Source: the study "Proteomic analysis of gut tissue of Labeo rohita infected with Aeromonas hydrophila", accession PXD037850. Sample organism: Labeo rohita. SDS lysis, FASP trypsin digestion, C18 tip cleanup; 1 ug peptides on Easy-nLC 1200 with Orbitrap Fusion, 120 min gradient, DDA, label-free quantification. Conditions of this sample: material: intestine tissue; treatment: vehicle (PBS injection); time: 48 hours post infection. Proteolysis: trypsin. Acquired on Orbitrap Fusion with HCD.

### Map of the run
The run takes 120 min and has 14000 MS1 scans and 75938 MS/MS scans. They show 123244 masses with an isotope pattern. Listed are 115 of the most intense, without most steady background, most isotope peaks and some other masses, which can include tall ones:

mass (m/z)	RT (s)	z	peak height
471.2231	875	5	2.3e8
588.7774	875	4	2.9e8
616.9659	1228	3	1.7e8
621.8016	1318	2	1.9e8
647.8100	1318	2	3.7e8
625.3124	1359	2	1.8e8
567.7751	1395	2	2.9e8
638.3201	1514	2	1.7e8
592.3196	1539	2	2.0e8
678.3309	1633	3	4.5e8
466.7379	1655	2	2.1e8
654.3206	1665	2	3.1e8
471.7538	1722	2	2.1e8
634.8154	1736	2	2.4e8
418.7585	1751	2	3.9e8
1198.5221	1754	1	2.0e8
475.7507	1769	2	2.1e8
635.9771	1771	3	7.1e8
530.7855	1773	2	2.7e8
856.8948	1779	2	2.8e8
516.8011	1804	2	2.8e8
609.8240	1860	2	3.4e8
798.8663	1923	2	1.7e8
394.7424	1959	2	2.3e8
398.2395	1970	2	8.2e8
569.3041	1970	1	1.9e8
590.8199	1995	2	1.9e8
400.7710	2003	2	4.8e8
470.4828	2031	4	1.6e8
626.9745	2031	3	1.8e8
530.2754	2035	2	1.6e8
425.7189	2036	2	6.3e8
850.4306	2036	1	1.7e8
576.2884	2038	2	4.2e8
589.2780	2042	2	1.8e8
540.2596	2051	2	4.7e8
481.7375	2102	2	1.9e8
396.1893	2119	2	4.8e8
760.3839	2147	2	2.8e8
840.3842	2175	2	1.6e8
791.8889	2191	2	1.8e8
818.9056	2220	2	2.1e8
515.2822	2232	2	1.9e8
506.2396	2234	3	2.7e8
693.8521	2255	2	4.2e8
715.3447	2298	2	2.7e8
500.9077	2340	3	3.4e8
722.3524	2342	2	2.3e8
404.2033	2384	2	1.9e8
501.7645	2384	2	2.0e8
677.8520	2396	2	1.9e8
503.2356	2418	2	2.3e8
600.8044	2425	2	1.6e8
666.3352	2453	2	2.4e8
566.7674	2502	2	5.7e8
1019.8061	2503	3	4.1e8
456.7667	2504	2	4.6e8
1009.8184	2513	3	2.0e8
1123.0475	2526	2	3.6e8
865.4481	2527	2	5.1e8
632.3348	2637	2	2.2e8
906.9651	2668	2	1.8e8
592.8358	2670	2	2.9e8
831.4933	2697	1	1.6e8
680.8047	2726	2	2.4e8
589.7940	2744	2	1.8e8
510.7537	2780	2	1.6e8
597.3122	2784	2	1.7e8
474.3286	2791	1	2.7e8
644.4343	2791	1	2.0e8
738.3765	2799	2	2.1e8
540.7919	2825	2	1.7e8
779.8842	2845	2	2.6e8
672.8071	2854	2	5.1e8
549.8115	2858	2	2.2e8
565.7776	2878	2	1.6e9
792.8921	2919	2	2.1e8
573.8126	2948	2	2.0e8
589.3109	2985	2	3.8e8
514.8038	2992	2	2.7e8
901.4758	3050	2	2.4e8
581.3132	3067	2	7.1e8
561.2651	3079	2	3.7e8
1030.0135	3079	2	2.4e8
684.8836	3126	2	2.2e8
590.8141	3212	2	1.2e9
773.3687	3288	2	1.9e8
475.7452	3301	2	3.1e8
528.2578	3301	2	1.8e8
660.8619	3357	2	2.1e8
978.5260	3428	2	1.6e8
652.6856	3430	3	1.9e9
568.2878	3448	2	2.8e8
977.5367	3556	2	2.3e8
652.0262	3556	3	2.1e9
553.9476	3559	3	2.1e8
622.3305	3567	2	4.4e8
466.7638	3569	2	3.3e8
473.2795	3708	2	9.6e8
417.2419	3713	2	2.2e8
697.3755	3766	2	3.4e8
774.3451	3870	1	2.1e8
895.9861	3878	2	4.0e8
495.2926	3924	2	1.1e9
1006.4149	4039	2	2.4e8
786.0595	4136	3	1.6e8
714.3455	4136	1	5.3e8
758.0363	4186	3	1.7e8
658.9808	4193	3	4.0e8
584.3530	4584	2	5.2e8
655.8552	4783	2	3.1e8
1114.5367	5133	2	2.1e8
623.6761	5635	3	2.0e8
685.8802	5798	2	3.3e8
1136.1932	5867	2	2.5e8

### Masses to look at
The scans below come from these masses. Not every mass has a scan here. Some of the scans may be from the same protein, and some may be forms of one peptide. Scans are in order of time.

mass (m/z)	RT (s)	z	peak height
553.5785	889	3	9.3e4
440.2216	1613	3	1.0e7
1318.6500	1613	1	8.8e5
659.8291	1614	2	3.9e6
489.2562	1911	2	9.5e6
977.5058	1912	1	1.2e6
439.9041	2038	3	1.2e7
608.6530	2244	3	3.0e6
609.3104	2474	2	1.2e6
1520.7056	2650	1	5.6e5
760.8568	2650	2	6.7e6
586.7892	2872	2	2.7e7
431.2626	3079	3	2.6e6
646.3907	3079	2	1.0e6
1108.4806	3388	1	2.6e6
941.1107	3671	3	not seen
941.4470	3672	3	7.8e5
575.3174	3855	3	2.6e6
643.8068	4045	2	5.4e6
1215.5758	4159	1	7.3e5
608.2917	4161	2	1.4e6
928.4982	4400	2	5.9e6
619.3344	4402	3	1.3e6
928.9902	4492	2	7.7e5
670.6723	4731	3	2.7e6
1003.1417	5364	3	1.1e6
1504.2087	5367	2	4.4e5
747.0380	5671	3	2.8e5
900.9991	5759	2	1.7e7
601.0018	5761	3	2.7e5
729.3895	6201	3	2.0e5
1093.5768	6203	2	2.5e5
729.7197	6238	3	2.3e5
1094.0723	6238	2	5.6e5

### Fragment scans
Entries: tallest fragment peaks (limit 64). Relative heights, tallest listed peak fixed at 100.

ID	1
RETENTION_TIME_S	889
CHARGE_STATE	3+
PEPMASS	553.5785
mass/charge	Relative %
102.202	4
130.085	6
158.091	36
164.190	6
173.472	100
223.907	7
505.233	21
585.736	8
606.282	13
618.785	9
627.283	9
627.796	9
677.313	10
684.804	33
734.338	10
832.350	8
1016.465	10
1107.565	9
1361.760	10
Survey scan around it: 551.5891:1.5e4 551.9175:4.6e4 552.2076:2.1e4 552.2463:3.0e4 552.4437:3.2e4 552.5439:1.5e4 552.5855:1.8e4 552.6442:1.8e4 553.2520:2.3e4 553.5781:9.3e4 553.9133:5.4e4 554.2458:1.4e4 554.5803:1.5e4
Putative peptide: no confident match

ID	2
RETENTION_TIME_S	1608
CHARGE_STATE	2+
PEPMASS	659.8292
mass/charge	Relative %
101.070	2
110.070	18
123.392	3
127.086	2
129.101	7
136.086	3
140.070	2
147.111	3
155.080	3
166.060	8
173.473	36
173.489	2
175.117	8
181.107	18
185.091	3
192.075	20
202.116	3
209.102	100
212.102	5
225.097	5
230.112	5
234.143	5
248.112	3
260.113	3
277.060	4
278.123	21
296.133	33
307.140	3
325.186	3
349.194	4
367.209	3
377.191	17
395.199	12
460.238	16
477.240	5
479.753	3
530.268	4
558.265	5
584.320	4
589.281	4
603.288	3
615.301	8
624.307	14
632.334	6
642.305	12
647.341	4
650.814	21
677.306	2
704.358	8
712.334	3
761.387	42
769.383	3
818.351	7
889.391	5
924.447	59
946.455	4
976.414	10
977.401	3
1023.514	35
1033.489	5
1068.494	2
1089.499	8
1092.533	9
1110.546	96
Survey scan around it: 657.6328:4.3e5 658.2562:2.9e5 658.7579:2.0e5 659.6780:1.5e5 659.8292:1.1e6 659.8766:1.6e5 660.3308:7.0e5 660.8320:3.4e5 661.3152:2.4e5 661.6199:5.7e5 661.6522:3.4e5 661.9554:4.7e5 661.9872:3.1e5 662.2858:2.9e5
Putative peptide: AHSVYGGGLGGSTR
Estimated probability: 0.99
From: Type I cytoskeletal 19-like protein (ROHU_035781, A0A498L9U1)
Peak labels: 110.07 (H immonium), 175.12 (y1+), 181.11 (a2+), 209.10 (b2+), 225.10 (internal HS), 278.12 (b3-H2O+), 296.13 (b3+), 367.21 (a4+), 377.19 (b4-H2O+), 395.20 (b4+), 477.24 (y5+), 530.27 (a5+), 558.27 (b5+), 615.30 (y13-H2O++), 624.31 (y13++), 647.34 (y7+), 650.81 (parent-H2O++), 704.36 (y8+), 761.39 (y9+), 924.45 (y10+), 1023.51 (y11+), 1092.53 (y12-H2O+), 1110.55 (y12+)

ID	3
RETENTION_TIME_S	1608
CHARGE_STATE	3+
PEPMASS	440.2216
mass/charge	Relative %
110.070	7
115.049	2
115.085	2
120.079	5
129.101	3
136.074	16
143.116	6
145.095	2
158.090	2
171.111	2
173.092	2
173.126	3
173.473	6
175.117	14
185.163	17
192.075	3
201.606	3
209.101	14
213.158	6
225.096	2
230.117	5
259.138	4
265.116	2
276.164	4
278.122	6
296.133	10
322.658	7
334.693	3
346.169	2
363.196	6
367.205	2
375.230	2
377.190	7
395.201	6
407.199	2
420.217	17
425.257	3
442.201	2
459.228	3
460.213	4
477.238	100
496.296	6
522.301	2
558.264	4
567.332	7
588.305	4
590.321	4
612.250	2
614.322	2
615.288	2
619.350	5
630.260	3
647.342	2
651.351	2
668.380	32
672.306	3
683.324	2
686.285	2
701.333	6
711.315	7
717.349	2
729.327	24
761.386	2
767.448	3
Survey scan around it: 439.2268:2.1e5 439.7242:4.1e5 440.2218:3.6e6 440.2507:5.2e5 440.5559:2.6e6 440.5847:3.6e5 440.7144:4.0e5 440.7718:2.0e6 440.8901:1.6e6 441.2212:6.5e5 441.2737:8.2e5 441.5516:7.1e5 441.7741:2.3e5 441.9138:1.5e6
Same neutral mass as scan 2, in a different charge state and at about the same time. Recurring here: scan 2's b2+, b3+, b4+, b5+, y1+, y5+, y7+ and y9+.
Putative peptide: AHSVYGGGLGGSTR
Estimated probability: 0.99
From: Type I cytoskeletal 19-like protein (ROHU_035781, A0A498L9U1)
Peak labels: 110.07 (H immonium), 115.05 (internal GG), 136.07 (Y immonium), 143.12 (internal GL-CO), 158.09 (y1-NH3+), 171.11 (internal GL), 175.12 (y1+), 201.61 (y4-H2O++), 209.10 (b2+), 225.10 (internal HS), 230.12 (y5-H2O++), 259.14 (y2-NH3+), 276.16 (y2+), 278.12 (b3-H2O+), 296.13 (b3+), 346.17 (y3-NH3+), 363.20 (y3+), 367.21 (a4+), 377.19 (b4-H2O+), 395.20 (b4+), 420.22 (y4+), 459.23 (y5-H2O+), 460.21 (y5-NH3+), 477.24 (y5+), 558.26 (b5+), 590.32 (y6+), 615.29 (b6+), 647.34 (y7+), 672.31 (b7+), 701.33 (a8+), 711.32 (b8-H2O+), 729.33 (b8+), 761.39 (y9+)

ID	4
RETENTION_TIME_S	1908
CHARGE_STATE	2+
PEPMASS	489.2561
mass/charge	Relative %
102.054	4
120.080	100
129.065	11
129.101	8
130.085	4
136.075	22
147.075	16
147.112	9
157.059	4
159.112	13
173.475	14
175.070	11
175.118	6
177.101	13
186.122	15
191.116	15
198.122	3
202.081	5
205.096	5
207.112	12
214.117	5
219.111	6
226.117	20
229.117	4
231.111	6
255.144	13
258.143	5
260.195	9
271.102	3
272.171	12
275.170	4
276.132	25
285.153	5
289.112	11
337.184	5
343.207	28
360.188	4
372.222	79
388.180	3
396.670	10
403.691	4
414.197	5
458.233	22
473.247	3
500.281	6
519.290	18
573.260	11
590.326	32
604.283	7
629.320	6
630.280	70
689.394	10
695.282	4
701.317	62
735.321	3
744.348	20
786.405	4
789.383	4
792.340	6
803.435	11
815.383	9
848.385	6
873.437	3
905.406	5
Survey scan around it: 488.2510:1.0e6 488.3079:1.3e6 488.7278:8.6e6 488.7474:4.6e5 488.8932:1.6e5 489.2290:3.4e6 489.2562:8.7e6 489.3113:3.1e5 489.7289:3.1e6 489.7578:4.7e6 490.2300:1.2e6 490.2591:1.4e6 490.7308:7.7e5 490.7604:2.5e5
Putative peptide: SSNVAFPQK
Estimated probability: 0.99
From: Type I cytoskeletal 19-like protein (ROHU_035781, A0A498L9U1)
Peak labels: 120.08 (F immonium), 129.10 (y1-H2O+), 130.09 (y1-NH3+), 147.08 (a2+), 147.11 (y1+), 157.06 (b2-H2O+), 175.07 (b2+), 258.14 (y2-NH3+), 271.10 (b3-H2O+), 275.17 (y2+), 285.15 (internal NVA), 289.11 (b3+), 360.19 (a4+), 372.22 (y3+), 388.18 (b4+), 519.29 (y4+), 590.33 (y5+), 689.39 (y6+), 786.41 (y7-NH3+), 803.44 (y7+), 873.44 (y8-NH3+)

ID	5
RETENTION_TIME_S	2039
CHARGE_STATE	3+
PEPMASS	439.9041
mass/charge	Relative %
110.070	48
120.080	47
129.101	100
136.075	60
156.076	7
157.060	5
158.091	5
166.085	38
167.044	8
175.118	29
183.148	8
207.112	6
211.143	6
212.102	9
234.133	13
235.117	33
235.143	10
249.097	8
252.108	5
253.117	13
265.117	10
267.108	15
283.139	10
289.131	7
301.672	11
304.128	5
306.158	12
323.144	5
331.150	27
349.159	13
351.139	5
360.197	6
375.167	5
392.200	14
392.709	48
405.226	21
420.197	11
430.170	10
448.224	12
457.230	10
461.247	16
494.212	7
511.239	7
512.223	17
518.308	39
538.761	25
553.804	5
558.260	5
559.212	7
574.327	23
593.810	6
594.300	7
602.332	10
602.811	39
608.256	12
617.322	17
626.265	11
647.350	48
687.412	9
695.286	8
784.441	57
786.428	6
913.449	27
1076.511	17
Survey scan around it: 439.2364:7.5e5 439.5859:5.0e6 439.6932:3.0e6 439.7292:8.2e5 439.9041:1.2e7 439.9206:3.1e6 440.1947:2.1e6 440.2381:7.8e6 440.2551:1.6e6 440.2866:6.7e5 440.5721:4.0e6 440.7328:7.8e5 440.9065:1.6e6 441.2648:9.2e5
Putative peptide: IKYEHELVMR
Estimated probability: 0.99
From: Type I cytoskeletal 19-like protein (ROHU_035781, A0A498L9U1)
Peak labels: 110.07 (H immonium), 136.08 (Y immonium), 158.09 (y1-NH3+), 175.12 (y1+), 249.10 (internal EH-H2O), 267.11 (internal EH), 289.13 (y2-NH3+), 306.16 (y2+), 392.71 (y6++), 405.23 (y3+), 430.17 (internal YEH), 448.22 (y7-H2O++), 457.23 (y7++), 518.31 (y4+), 538.76 (y8++), 558.26 (internal KYEH), 559.21 (internal YEHE), 594.30 (y9-NH3++), 602.81 (y9++), 647.35 (y5+), 913.45 (y7+), 1076.51 (y8+)
Likely interfering peptide: LPANHPLLTGQR (3+, m/z 439.59): 211.14 (b2+), 360.20 (y3+), 461.25 (y4+), 574.33 (y5+), 687.41 (y6+)

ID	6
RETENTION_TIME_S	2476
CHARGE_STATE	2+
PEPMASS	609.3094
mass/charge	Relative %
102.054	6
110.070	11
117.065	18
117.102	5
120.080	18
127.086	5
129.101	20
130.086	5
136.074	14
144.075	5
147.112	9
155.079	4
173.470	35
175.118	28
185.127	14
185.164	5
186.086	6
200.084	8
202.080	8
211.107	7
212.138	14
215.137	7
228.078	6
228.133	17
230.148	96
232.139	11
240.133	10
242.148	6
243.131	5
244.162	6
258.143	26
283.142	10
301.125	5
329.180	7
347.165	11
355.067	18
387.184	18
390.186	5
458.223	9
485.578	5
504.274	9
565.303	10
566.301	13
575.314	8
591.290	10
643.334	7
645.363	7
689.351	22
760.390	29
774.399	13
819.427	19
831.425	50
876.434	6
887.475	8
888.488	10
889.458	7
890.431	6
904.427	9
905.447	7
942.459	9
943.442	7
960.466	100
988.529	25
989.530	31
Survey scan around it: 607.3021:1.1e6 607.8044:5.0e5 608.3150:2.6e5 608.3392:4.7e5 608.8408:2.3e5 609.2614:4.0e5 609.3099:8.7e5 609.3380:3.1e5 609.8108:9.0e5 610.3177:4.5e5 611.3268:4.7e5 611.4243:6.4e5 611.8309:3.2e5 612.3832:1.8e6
Putative peptide: (+57.02)-SLEAANASLER
Estimated probability: 0.60
From: Type I cytoskeletal 19-like protein (ROHU_035781, A0A498L9U1), if the peptide is right
Peak labels: 102.05 (E immonium), 117.07 (a1+), 175.12 (y1+), 186.09 (internal AN), 215.14 (internal LE-CO), 230.15 (a2+), 240.13 (b2-H2O+), 243.13 (internal LE), 258.14 (b2+), 387.18 (b3+), 458.22 (b4+), 504.27 (y4+), 575.31 (y5+), 689.35 (y6+), 760.39 (y7+), 831.43 (y8+), 942.46 (y9-H2O+), 943.44 (y9-NH3+), 960.47 (y9+)

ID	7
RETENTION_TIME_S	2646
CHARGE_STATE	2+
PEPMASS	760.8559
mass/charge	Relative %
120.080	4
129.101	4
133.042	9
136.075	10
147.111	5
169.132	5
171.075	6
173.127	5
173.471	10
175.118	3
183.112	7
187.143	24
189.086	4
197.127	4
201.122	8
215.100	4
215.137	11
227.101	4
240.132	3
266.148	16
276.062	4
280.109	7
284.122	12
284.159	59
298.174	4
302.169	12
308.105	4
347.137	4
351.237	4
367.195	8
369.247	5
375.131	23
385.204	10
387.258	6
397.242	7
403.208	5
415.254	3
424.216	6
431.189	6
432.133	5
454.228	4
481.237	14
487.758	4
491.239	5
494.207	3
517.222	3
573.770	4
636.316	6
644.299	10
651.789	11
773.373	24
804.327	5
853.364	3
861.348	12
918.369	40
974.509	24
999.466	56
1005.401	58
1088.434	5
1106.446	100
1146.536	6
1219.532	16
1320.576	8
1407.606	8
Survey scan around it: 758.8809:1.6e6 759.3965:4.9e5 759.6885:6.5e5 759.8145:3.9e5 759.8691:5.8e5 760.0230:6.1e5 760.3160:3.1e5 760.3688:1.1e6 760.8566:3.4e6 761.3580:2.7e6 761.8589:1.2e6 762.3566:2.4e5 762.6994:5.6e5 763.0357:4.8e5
Putative peptide: ISTITSGGC(+57.02)YGGGYK
Estimated probability: 0.99
From: Type I cytoskeletal 19-like protein (ROHU_035781, A0A498L9U1)
Peak labels: 129.10 (y1-H2O+), 133.04 (C(cam) immonium), 136.08 (Y immonium), 147.11 (y1+), 171.08 (internal ST-H2O), 173.13 (a2+), 183.11 (b2-H2O+), 187.14 (internal TI-CO), 189.09 (internal ST), 197.13 (internal TI-H2O), 201.12 (b2+), 215.14 (internal TI), 284.16 (b3-H2O+), 302.17 (b3+), 367.20 (y3+), 387.26 (a4+), 397.24 (b4-H2O+), 415.25 (b4+), 424.22 (y4+), 481.24 (y5+), 644.30 (y6+), 651.79 (y13-H2O++), 804.33 (y7+), 861.35 (y8+), 918.37 (y9+), 1005.40 (y10+), 1088.43 (y11-H2O+), 1106.45 (y11+), 1219.53 (y12+), 1320.58 (y13+), 1407.61 (y14+)
Likely interfering peptide: VDC(+57.02)FPEPNASQEK (2+, m/z 760.84): 215.10 (b2+), 375.13 (b3+), 491.24 (y4+), 773.37 (y7+), 999.47 (y9+), 1146.54 (y10+)

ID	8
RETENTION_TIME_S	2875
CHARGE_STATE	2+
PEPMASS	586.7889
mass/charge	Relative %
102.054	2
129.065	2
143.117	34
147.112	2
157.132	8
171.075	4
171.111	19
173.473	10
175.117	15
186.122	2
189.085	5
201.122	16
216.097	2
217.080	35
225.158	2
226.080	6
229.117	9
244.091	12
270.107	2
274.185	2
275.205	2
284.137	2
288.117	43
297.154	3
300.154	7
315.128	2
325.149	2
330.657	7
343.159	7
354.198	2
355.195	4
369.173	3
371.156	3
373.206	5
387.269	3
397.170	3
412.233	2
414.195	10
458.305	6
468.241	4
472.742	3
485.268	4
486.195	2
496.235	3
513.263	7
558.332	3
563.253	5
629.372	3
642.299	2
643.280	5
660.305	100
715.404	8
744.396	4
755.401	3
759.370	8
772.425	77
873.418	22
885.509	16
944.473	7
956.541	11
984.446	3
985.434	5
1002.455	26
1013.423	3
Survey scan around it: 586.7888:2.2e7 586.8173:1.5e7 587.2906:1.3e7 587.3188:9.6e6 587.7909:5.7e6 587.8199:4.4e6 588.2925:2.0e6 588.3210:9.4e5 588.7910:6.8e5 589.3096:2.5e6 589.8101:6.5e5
Putative peptide: AVENVPSWDR
Estimated probability: 0.99
From: Sulfotransferase 2B1 (H4Q32_017242, A0ABQ8LXE8)
Peak labels: 102.05 (E immonium), 143.12 (a2+), 171.11 (b2+), 175.12 (y1+), 201.12 (internal VE-CO), 216.10 (internal EN-CO), 226.08 (internal EN-H2O), 229.12 (internal VE), 244.09 (internal EN), 300.15 (b3+), 325.15 (internal VEN-H2O), 330.66 (y5++), 343.16 (internal VEN), 397.17 (b4-NH3+), 414.20 (b4+), 485.27 (a5+), 486.20 (internal PSWD), 496.24 (b5-NH3+), 513.26 (b5+), 563.25 (y4+), 642.30 (y5-H2O+), 643.28 (y5-NH3+), 660.31 (y5+), 759.37 (y6+), 873.42 (y7+), 984.45 (y8-H2O+), 985.43 (y8-NH3+), 1002.46 (y8+)
Likely interfering peptide: TDAIGQEALVR (2+, m/z 586.82): 217.08 (b2+), 274.19 (y2+), 288.12 (b3+), 387.27 (y3+), 458.31 (y4+), 715.40 (y6+), 772.43 (y7+), 885.51 (y8+), 956.54 (y9+)

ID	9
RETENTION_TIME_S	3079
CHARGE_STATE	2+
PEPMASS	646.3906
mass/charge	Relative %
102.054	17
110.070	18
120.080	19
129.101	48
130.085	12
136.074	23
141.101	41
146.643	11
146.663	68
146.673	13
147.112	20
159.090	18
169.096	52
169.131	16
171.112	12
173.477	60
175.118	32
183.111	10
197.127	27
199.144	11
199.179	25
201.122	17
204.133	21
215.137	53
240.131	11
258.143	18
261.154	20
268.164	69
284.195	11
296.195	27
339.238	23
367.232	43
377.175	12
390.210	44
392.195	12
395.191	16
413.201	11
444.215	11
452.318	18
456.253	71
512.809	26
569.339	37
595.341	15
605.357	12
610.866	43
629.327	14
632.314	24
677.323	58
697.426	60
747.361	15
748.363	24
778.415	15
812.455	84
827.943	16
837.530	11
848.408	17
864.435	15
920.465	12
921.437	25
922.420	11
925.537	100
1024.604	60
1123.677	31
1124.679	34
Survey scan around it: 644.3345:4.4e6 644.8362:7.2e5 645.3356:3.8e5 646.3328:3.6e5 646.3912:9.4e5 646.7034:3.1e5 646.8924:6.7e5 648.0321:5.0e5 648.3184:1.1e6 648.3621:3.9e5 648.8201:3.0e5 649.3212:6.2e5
Putative peptide: APVVLDKLPSPR
Estimated probability: 0.99
From: Sulfotransferase 2B1 (H4Q32_017242, A0ABQ8LXE8)
Peak labels: 141.10 (a2+), 169.10 (b2+), 169.13 (internal PV-CO), 175.12 (y1+), 197.13 (internal PV), 199.14 (internal VV), 268.16 (b3+), 296.20 (internal PVV), 339.24 (a4+), 367.23 (b4+), 456.25 (y4+), 512.81 (y9++), 569.34 (y5+), 595.34 (b6+), 610.87 (y11++), 697.43 (y6+), 812.46 (y7+), 925.54 (y8+), 1024.60 (y9+), 1123.68 (y10+), 1124.68 (y10+ isotope)

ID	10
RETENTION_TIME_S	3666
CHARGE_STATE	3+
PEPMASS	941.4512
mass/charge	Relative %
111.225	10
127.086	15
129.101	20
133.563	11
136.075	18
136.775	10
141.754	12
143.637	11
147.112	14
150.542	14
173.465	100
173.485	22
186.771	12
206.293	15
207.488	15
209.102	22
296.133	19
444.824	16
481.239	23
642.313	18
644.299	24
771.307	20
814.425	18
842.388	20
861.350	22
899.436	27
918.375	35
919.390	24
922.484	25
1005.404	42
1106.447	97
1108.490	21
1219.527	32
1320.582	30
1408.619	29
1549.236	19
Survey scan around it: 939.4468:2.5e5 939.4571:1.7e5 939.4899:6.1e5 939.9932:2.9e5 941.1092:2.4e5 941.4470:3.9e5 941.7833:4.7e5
Putative peptide: AHSVYGGGLGGSTRISTITSGGC(+57.02)YGGGYK with an M+2 precursor
Estimated probability: 0.90
From: Type I cytoskeletal 19-like protein (ROHU_035781, A0A498L9U1)
Peak labels: 129.10 (y1-H2O+), 136.08 (Y immonium), 147.11 (y1+), 209.10 (b2+), 296.13 (b3+), 481.24 (y5+), 642.31 (b14-NH3++), 644.30 (y6+), 861.35 (y8+), 899.44 (b10+), 918.38 (y9+), 1005.40 (y10+), 1106.45 (y11+), 1219.53 (y12+), 1320.58 (y13+)

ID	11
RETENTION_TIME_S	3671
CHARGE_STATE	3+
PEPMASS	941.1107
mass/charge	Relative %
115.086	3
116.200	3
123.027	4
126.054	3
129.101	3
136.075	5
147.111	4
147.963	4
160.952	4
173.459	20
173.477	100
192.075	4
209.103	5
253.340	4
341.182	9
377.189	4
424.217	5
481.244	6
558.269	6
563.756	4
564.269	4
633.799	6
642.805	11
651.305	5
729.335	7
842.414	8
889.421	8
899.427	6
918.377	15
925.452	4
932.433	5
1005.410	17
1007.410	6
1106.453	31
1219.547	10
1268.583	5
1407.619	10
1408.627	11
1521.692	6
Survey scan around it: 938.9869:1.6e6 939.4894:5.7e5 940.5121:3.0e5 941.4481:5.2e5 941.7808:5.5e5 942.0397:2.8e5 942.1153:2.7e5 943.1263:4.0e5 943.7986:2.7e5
Putative peptide: AHSVYGGGLGGSTRISTITSGGC(+57.02)YGGGYK with an M+1 precursor
Estimated probability: 0.90
From: Type I cytoskeletal 19-like protein (ROHU_035781, A0A498L9U1)
Peak labels: 129.10 (y1-H2O+), 136.08 (Y immonium), 147.11 (y1+), 209.10 (b2+), 377.19 (b4-H2O+), 424.22 (y4+), 481.24 (y5+), 558.27 (b5+), 563.76 (b13-H2O++), 729.34 (b8+), 842.41 (b9+), 889.42 (y17++), 899.43 (b10+), 918.38 (y9+), 1005.41 (y10+), 1106.45 (y11+), 1219.55 (y12+), 1407.62 (y14+), 1408.63 (y14+ isotope)

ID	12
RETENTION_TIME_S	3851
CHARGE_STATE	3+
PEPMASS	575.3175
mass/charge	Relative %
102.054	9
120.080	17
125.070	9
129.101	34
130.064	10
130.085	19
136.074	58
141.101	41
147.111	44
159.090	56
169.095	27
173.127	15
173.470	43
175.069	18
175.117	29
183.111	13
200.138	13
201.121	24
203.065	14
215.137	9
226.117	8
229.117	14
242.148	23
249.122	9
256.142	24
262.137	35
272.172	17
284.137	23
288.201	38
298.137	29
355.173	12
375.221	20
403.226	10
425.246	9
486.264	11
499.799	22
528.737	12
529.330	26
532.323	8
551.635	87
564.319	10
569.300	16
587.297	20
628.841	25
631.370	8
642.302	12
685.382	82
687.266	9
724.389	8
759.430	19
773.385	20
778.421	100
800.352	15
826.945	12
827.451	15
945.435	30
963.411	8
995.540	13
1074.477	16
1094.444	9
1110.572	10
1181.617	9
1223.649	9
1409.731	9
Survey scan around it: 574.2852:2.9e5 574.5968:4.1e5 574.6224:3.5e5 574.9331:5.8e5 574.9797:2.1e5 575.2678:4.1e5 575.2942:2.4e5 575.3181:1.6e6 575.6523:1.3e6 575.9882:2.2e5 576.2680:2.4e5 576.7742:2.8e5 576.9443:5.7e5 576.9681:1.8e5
Putative peptide: APWLEETRAPVVLDK
Estimated probability: 0.99
From: Sulfotransferase 2B1 (H4Q32_017242, A0ABQ8LXE8)
Peak labels: 102.05 (E immonium), 129.10 (y1-H2O+), 130.09 (y1-NH3+), 141.10 (a2+), 147.11 (y1+), 159.09 (W immonium), 169.10 (b2+), 262.14 (y2+), 355.17 (b3+), 375.22 (y3+), 499.80 (y9++), 551.64 (y14+++), 564.32 (y10++), 628.84 (y11++), 685.38 (y12++), 778.42 (y13++), 826.95 (y14++), 827.45 (y14++ isotope)

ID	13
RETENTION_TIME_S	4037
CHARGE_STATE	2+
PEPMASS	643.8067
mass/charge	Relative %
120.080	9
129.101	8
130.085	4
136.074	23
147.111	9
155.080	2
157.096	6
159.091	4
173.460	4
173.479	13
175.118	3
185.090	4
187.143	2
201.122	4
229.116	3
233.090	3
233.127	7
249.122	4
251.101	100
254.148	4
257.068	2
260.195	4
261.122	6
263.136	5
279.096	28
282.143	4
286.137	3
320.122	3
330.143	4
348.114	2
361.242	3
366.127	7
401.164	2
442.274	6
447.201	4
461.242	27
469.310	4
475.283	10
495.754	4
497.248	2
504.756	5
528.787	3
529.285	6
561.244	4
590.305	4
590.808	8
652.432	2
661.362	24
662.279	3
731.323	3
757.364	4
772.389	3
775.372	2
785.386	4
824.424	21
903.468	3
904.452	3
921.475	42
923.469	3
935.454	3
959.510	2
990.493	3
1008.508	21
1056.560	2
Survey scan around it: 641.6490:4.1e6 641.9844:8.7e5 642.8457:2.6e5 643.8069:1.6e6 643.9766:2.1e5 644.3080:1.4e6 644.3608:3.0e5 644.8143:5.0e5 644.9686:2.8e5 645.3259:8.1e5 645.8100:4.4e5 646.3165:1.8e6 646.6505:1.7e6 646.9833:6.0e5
Putative peptide: DYSPYWNTIK
Estimated probability: 0.99
From: Type I cytoskeletal 19-like protein (ROHU_035781, A0A498L9U1)
Peak labels: 129.10 (y1-H2O+), 130.09 (y1-NH3+), 136.07 (Y immonium), 147.11 (y1+), 157.10 (internal SP-CO), 159.09 (W immonium), 185.09 (internal SP), 233.13 (internal PY-CO), 251.10 (a2+), 260.20 (y2+), 261.12 (internal PY), 279.10 (b2+), 348.11 (b3-H2O+), 361.24 (y3+), 366.13 (b3+), 447.20 (internal PYW), 461.24 (y7++), 475.28 (y4+), 495.75 (y8-H2O++), 504.76 (y8++), 561.24 (internal PYWN), 661.36 (y5+), 775.37 (internal PYWNTI), 824.42 (y6+), 903.47 (y7-H2O+), 904.45 (y7-NH3+), 921.48 (y7+), 990.49 (y8-H2O+), 1008.51 (y8+)

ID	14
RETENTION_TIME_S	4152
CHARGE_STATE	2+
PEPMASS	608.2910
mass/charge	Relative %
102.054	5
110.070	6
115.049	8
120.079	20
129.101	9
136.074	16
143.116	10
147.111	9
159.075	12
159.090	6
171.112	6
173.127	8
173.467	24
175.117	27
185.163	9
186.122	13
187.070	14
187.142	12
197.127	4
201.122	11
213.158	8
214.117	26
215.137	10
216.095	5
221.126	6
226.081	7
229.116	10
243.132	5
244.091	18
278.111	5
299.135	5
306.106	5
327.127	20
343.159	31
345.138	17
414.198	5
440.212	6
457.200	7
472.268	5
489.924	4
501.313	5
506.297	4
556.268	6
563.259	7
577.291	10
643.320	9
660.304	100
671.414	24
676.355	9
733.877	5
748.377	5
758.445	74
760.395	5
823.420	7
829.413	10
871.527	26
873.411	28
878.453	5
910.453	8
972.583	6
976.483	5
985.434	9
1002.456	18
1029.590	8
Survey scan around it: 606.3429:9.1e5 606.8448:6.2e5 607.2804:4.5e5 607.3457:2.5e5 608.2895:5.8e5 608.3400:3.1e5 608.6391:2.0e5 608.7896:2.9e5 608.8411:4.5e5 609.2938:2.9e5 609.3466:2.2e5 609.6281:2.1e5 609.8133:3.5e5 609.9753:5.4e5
Relative to scan 8, the neutral mass is about 43.00 Da heavier. The peaks in common include scan 8's y1+, y5+, y7+ and y8+. Moved by the same mass: scan 8's b2+ to 214.12, b3+ to 343.16, b4+ to 457.20, b5+ to 556.27.
Putative peptide: (+43.01)-AVENVPSWDR
Estimated probability: 0.85
From: Sulfotransferase 2B1 (H4Q32_017242, A0ABQ8LXE8)
Peak labels: 102.05 (E immonium), 115.05 (b1+), 159.09 (W immonium), 175.12 (y1+), 186.12 (a2+), 214.12 (b2+), 343.16 (b3+), 440.21 (internal ENVP), 457.20 (b4+), 556.27 (b5+), 660.30 (y5+), 873.41 (y7+), 985.43 (y8-NH3+), 1002.46 (y8+)

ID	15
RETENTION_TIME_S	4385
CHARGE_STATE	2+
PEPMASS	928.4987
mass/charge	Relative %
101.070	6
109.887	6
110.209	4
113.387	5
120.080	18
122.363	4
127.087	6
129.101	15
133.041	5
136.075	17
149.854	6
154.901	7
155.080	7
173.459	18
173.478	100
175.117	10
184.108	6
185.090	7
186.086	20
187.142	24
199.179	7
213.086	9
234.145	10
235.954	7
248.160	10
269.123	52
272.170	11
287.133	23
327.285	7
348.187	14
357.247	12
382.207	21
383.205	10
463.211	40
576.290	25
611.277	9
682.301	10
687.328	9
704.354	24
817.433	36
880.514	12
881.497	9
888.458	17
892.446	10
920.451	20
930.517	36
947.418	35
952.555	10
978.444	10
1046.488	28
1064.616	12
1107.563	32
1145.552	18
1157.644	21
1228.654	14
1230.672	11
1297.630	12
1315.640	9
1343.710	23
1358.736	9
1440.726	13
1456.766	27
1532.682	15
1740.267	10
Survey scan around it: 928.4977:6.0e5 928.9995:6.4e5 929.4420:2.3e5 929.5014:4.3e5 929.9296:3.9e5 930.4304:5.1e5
Putative peptide: NATINNANILLQIDNSK
Estimated probability: 0.99
From: Type I cytoskeletal 19-like protein (ROHU_035781, A0A498L9U1)
Peak labels: 101.07 (Q immonium), 129.10 (y1-H2O+), 186.09 (b2+), 234.15 (y2+), 269.12 (b3-H2O+), 287.13 (b3+), 348.19 (y3+), 382.21 (b4-H2O+), 463.21 (y4+), 576.29 (y5+), 611.28 (b6-NH3+), 687.33 (y6-NH3+), 704.35 (y6+), 817.43 (y7+), 930.52 (y8+), 1157.64 (y10+), 1456.77 (y13+)

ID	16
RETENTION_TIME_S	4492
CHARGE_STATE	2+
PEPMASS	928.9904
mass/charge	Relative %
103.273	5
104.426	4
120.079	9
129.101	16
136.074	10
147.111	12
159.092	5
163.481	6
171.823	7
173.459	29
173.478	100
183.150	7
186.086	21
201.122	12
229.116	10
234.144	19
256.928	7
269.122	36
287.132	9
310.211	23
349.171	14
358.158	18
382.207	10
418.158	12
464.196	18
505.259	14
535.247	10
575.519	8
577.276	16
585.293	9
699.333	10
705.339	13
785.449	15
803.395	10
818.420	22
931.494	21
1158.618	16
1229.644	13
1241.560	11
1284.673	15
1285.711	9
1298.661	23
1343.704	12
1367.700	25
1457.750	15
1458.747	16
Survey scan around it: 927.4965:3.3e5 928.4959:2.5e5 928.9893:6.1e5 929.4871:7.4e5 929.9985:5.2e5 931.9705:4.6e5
Against scan 15, the neutral mass is about 0.98 Da heavier. Shared peaks include scan 15's b2+, b3+ and y2+. Shifted by that mass: scan 15's y3+ to 349.17, y4+ to 464.20, y5+ to 577.28, y6+ to 705.34, y7+ to 818.42.
Putative peptide: NATINNANILLQIDN(+0.98)SK
Estimated probability: 0.99
From: Type I cytoskeletal 19-like protein (ROHU_035781, A0A498L9U1)
Peak labels: 129.10 (y1-H2O+), 147.11 (y1+), 186.09 (b2+), 234.14 (y2+), 269.12 (b3-H2O+), 287.13 (b3+), 349.17 (y3+), 382.21 (b4-H2O+), 464.20 (y4+), 577.28 (y5+), 699.33 (b7+), 705.34 (y6+), 818.42 (y7+), 931.49 (y8+), 1158.62 (y10+), 1229.64 (y11+), 1343.70 (y12+), 1457.75 (y13+), 1458.75 (y13+ isotope)

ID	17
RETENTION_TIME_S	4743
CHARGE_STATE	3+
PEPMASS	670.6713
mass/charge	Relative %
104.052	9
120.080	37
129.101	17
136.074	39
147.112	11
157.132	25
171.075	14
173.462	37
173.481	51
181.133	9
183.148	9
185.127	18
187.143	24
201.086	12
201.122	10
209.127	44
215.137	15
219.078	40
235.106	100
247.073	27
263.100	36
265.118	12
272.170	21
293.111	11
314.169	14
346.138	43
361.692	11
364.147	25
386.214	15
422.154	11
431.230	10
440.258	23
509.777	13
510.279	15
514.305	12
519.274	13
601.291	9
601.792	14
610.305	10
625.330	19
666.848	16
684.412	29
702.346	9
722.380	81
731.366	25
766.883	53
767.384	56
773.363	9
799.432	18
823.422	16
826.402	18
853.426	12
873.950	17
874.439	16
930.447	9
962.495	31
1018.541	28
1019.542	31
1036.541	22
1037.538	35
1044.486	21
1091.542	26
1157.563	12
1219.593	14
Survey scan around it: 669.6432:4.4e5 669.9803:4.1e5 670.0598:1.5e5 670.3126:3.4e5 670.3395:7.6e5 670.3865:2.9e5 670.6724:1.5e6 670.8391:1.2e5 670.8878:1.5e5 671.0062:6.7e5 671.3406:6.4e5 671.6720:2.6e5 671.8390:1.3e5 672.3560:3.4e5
Putative peptide: AIVSHMQYNLMPPSFFK
Estimated probability: 0.99
From: Sulfotransferase 2B1 (H4Q32_017242, A0ABQ8LXE8)
Peak labels: 104.05 (M immonium), 120.08 (F immonium), 129.10 (y1-H2O+), 136.07 (Y immonium), 147.11 (y1+), 157.13 (a2+), 185.13 (b2+), 361.69 (y6++), 625.33 (y5+), 722.38 (y6+), 767.38 (b7+), 853.43 (y7+), 930.45 (b8+), 1044.49 (b9+), 1157.56 (b10+)
Likely interfering peptide: DFTLAELQEYDGLKNPR (3+, m/z 670.34): 263.10 (b2+), 272.17 (y2+), 364.15 (b3+), 386.21 (y3+), 514.31 (y4+), 684.41 (y6+), 799.43 (y7+), 962.50 (y8+), 1091.54 (y9+), 1219.59 (y10+)

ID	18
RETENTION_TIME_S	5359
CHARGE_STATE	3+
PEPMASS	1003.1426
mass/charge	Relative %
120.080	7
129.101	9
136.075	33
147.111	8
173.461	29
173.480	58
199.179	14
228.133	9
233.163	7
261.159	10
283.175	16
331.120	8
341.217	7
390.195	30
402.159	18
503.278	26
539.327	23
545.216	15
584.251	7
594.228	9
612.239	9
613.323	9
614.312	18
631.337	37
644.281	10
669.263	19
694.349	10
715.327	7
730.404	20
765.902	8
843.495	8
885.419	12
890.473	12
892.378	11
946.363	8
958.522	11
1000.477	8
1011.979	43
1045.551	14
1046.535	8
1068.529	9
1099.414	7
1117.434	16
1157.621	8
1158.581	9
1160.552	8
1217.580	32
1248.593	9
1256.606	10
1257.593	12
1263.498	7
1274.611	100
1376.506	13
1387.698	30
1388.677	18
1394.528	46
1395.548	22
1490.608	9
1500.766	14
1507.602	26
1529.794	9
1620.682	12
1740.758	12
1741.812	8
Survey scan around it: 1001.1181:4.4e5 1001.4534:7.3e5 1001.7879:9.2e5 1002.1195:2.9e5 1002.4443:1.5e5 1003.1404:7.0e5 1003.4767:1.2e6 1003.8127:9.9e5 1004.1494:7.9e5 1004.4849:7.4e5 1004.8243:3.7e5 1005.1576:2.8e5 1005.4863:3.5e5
Putative peptide: GGYGGGYGGGYGGGYGGILIGGDSDLVQLNEK
Estimated probability: 0.99
From: Type I cytoskeletal 19-like protein (ROHU_035781, A0A498L9U1)
Peak labels: 129.10 (y1-H2O+), 136.08 (Y immonium), 147.11 (y1+), 228.13 (internal VQ), 341.22 (internal LVQ), 390.20 (y3+), 503.28 (y4+), 594.23 (b7-H2O+), 612.24 (b7+), 613.32 (y5-H2O+), 614.31 (y5-NH3+), 631.34 (y5+), 669.26 (b8+), 694.35 (y13++), 730.40 (y6+), 843.50 (y7+), 946.36 (b11+), 958.52 (y8+), 1045.55 (y9+), 1099.41 (b14-H2O+), 1117.43 (b14+), 1160.55 (y10+), 1217.58 (y11+), 1256.61 (y12-H2O+), 1257.59 (y12-NH3+), 1274.61 (y12+), 1376.51 (b17-H2O+), 1387.70 (y13+), 1394.53 (b17+), 1500.77 (y14+), 1507.60 (b18+), 1620.68 (b19+)

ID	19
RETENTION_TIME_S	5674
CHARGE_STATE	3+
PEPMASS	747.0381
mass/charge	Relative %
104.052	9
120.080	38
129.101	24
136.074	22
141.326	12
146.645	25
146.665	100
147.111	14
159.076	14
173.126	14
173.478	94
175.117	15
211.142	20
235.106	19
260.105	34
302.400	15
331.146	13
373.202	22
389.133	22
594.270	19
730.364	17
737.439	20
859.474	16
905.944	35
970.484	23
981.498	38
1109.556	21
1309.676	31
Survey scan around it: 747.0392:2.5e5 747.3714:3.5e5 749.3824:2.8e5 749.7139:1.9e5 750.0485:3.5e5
Putative peptide: ADLEMQIESLQDELAFMKK
Estimated probability: 0.90
From: Type I cytoskeletal 19-like protein (ROHU_035781, A0A498L9U1)
Peak labels: 104.05 (M immonium), 120.08 (F immonium), 129.10 (y1-H2O+), 147.11 (y1+), 159.08 (a2+), 737.44 (y6+), 905.94 (y15++), 970.48 (y16++), 981.50 (y8+), 1109.56 (y9+), 1309.68 (y11+)

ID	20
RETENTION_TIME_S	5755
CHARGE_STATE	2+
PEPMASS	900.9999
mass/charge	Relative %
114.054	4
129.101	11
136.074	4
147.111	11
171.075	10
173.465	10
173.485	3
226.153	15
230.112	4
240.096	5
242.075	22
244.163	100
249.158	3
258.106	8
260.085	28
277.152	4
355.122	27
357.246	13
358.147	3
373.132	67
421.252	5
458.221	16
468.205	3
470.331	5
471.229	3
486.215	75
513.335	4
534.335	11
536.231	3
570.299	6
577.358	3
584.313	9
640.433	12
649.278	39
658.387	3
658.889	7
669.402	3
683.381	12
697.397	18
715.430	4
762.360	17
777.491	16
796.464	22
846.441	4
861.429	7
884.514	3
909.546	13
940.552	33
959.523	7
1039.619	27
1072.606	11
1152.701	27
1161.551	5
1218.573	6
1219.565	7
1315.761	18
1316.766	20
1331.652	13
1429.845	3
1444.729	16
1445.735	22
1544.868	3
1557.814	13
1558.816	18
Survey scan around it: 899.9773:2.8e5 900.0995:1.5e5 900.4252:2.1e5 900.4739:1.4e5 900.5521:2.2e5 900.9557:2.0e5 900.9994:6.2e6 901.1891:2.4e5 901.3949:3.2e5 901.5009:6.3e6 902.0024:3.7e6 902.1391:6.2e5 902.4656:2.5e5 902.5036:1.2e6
Putative peptide: (+42.01)-AGSDLYLVYHGLLLPK
Estimated probability: 0.99
From: Sulfotransferase 2B1 (H4Q32_017242, A0ABQ8LXE8)
Peak labels: 114.05 (b1+), 129.10 (y1-H2O+), 136.07 (Y immonium), 147.11 (y1+), 171.08 (b2+), 226.15 (y2-H2O+), 230.11 (a3+), 240.10 (b3-H2O+), 242.08 (internal GSD-H2O), 244.16 (y2+), 249.16 (internal LY-CO), 258.11 (b3+), 260.09 (internal GSD), 277.15 (internal LY), 355.12 (b4-H2O+), 357.25 (y3+), 358.15 (internal YHG), 373.13 (b4+), 421.25 (internal HGLL), 458.22 (a5+), 468.21 (b5-H2O+), 470.33 (y4+), 471.23 (internal YHGL), 486.22 (b5+), 640.43 (y6+), 649.28 (b6+), 658.39 (y11++), 762.36 (b7+), 777.49 (y7+), 861.43 (b8+), 940.55 (y8+), 1039.62 (y9+), 1152.70 (y10+), 1161.55 (b10+), 1218.57 (b11+), 1315.76 (y11+), 1316.77 (y11+ isotope), 1331.65 (b12+), 1444.73 (b13+), 1445.74 (b13+ isotope), 1557.81 (b14+), 1558.82 (b14+ isotope)

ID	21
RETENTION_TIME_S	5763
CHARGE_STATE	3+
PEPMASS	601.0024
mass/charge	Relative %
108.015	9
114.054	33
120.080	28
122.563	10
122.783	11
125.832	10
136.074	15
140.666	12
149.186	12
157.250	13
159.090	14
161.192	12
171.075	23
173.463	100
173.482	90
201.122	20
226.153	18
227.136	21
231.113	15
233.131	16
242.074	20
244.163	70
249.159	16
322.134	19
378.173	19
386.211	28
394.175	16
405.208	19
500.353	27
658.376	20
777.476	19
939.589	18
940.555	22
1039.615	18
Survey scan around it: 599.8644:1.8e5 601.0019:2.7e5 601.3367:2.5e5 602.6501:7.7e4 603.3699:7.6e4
Same neutral mass as scan 20, at another charge and at about the same time. Shared peaks include scan 20's b1+, b2+, y2+, y8+ and y9+.
Putative peptide: (+42.01)-AGSDLYLVYHGLLLPK
Estimated probability: 0.90
From: Sulfotransferase 2B1 (H4Q32_017242, A0ABQ8LXE8)
Peak labels: 114.05 (b1+), 136.07 (Y immonium), 171.08 (b2+), 226.15 (y2-H2O+), 227.14 (y2-NH3+), 244.16 (y2+), 940.56 (y8+), 1039.62 (y9+)

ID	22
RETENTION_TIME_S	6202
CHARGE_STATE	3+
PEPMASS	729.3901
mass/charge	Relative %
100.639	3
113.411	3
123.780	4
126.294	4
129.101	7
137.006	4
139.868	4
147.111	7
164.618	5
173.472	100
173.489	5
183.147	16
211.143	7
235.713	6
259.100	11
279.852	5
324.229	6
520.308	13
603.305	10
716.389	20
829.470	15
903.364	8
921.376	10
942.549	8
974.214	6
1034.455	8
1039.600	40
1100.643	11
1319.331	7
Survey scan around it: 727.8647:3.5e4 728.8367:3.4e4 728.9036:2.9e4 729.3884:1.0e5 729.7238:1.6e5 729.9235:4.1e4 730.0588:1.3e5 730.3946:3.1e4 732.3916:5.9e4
Putative peptide: SGTTWMQEILPLLLNGGDLK
Estimated probability: 0.90
From: Sulfotransferase 2B1 (H4Q32_017242, A0ABQ8LXE8)
Peak labels: 129.10 (y1-H2O+), 147.11 (y1+), 520.31 (y10++), 603.31 (y6+), 716.39 (y7+), 829.47 (y8+), 903.36 (b8-H2O+), 921.38 (b8+), 942.55 (y9+), 1034.46 (b9+), 1039.60 (y10+)

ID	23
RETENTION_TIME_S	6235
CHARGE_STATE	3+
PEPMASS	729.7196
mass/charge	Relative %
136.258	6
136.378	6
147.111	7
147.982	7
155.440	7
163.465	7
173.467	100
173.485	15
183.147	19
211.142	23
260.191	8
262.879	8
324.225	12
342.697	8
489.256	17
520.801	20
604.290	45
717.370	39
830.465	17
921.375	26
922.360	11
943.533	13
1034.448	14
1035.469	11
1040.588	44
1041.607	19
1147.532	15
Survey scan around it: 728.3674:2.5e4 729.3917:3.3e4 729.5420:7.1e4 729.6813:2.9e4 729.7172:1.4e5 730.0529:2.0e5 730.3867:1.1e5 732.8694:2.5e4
Compared with scan 22, the neutral mass is about 0.99 Da heavier. The peaks in common include scan 22's b8+, b9+ and y1+. Shifted by that mass: scan 22's y6+ to 604.29, y7+ to 717.37, y8+ to 830.47, y9+ to 943.53, y10+ to 1040.59.
Putative peptide: SGTTWMQEILPLLLN(+0.98)GGDLK
Estimated probability: 0.90
From: Sulfotransferase 2B1 (H4Q32_017242, A0ABQ8LXE8)
Peak labels: 147.11 (y1+), 183.15 (internal LP-CO), 211.14 (internal LP), 260.19 (y2+), 324.23 (internal ILP), 489.26 (y5+), 520.80 (y10++), 604.29 (y6+), 717.37 (y7+), 830.47 (y8+), 921.38 (b8+), 943.53 (y9+), 1034.45 (b9+), 1040.59 (y10+), 1147.53 (b10+)

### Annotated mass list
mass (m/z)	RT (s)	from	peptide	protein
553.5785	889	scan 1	unknown	-
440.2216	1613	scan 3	AHSVYGGGLGGSTR	Type I cytoskeletal 19-like protein (A0A498L9U1)
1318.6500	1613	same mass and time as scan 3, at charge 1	AHSVYGGGLGGSTR	Type I cytoskeletal 19-like protein (A0A498L9U1)
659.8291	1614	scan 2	AHSVYGGGLGGSTR	Type I cytoskeletal 19-like protein (A0A498L9U1)
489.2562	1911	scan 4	SSNVAFPQK	Type I cytoskeletal 19-like protein (A0A498L9U1)
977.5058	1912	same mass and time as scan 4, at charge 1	SSNVAFPQK	Type I cytoskeletal 19-like protein (A0A498L9U1)
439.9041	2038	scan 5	IKYEHELVMR	Type I cytoskeletal 19-like protein (A0A498L9U1)
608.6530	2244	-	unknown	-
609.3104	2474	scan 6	(+57.02)-SLEAANASLER (uncertain)	Type I cytoskeletal 19-like protein (A0A498L9U1), if the peptide is right
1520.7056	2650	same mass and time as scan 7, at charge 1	ISTITSGGC(+57.02)YGGGYK	Type I cytoskeletal 19-like protein (A0A498L9U1)
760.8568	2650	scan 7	ISTITSGGC(+57.02)YGGGYK	Type I cytoskeletal 19-like protein (A0A498L9U1)
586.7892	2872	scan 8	AVENVPSWDR	Sulfotransferase 2B1 (A0ABQ8LXE8)
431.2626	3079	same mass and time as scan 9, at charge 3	APVVLDKLPSPR	Sulfotransferase 2B1 (A0ABQ8LXE8)
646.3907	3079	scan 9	APVVLDKLPSPR	Sulfotransferase 2B1 (A0ABQ8LXE8)
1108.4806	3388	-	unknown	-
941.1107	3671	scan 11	AHSVYGGGLGGSTRISTITSGGC(+57.02)YGGGYK with an M+1 precursor	Type I cytoskeletal 19-like protein (A0A498L9U1)
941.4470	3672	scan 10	AHSVYGGGLGGSTRISTITSGGC(+57.02)YGGGYK with an M+2 precursor	Type I cytoskeletal 19-like protein (A0A498L9U1)
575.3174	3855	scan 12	APWLEETRAPVVLDK	Sulfotransferase 2B1 (A0ABQ8LXE8)
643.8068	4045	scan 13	DYSPYWNTIK	Type I cytoskeletal 19-like protein (A0A498L9U1)
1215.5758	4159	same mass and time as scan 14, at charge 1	(+43.01)-AVENVPSWDR	Sulfotransferase 2B1 (A0ABQ8LXE8)
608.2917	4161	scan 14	(+43.01)-AVENVPSWDR	Sulfotransferase 2B1 (A0ABQ8LXE8)
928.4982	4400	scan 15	NATINNANILLQIDNSK	Type I cytoskeletal 19-like protein (A0A498L9U1)
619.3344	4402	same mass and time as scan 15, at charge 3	NATINNANILLQIDNSK	Type I cytoskeletal 19-like protein (A0A498L9U1)
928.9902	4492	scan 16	NATINNANILLQIDN(+0.98)SK	Type I cytoskeletal 19-like protein (A0A498L9U1)
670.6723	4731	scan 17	AIVSHMQYNLMPPSFFK	Sulfotransferase 2B1 (A0ABQ8LXE8)
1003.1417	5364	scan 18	GGYGGGYGGGYGGGYGGILIGGDSDLVQLNEK	Type I cytoskeletal 19-like protein (A0A498L9U1)
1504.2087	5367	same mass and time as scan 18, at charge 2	GGYGGGYGGGYGGGYGGILIGGDSDLVQLNEK	Type I cytoskeletal 19-like protein (A0A498L9U1)
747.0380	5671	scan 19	ADLEMQIESLQDELAFMKK	Type I cytoskeletal 19-like protein (A0A498L9U1)
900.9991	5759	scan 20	(+42.01)-AGSDLYLVYHGLLLPK	Sulfotransferase 2B1 (A0ABQ8LXE8)
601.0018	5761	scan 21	(+42.01)-AGSDLYLVYHGLLLPK	Sulfotransferase 2B1 (A0ABQ8LXE8)
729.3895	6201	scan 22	SGTTWMQEILPLLLNGGDLK	Sulfotransferase 2B1 (A0ABQ8LXE8)
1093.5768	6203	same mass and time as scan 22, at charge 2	SGTTWMQEILPLLLNGGDLK	Sulfotransferase 2B1 (A0ABQ8LXE8)
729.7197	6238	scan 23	SGTTWMQEILPLLLN(+0.98)GGDLK	Sulfotransferase 2B1 (A0ABQ8LXE8)
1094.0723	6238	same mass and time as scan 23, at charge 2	SGTTWMQEILPLLLN(+0.98)GGDLK	Sulfotransferase 2B1 (A0ABQ8LXE8)

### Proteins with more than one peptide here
- Scans 2, 3, 4, 5, 7, 10, 11, 13, 15, 16, 18 and 19: 9 peptides of Type I cytoskeletal 19-like protein (ROHU_035781, A0A498L9U1). These scans cover residues 27-96, 141-150, 158-174, 182-191 and 213-231 of its 1163 residues. Scan 6 may belong here too.
- Scans 8, 9, 12, 14, 17, 20, 21, 22 and 23: 6 peptides of Sulfotransferase 2B1 (H4Q32_017242, A0ABQ8LXE8). These scans cover residues 850-865 and 894-960 of its 1136 residues.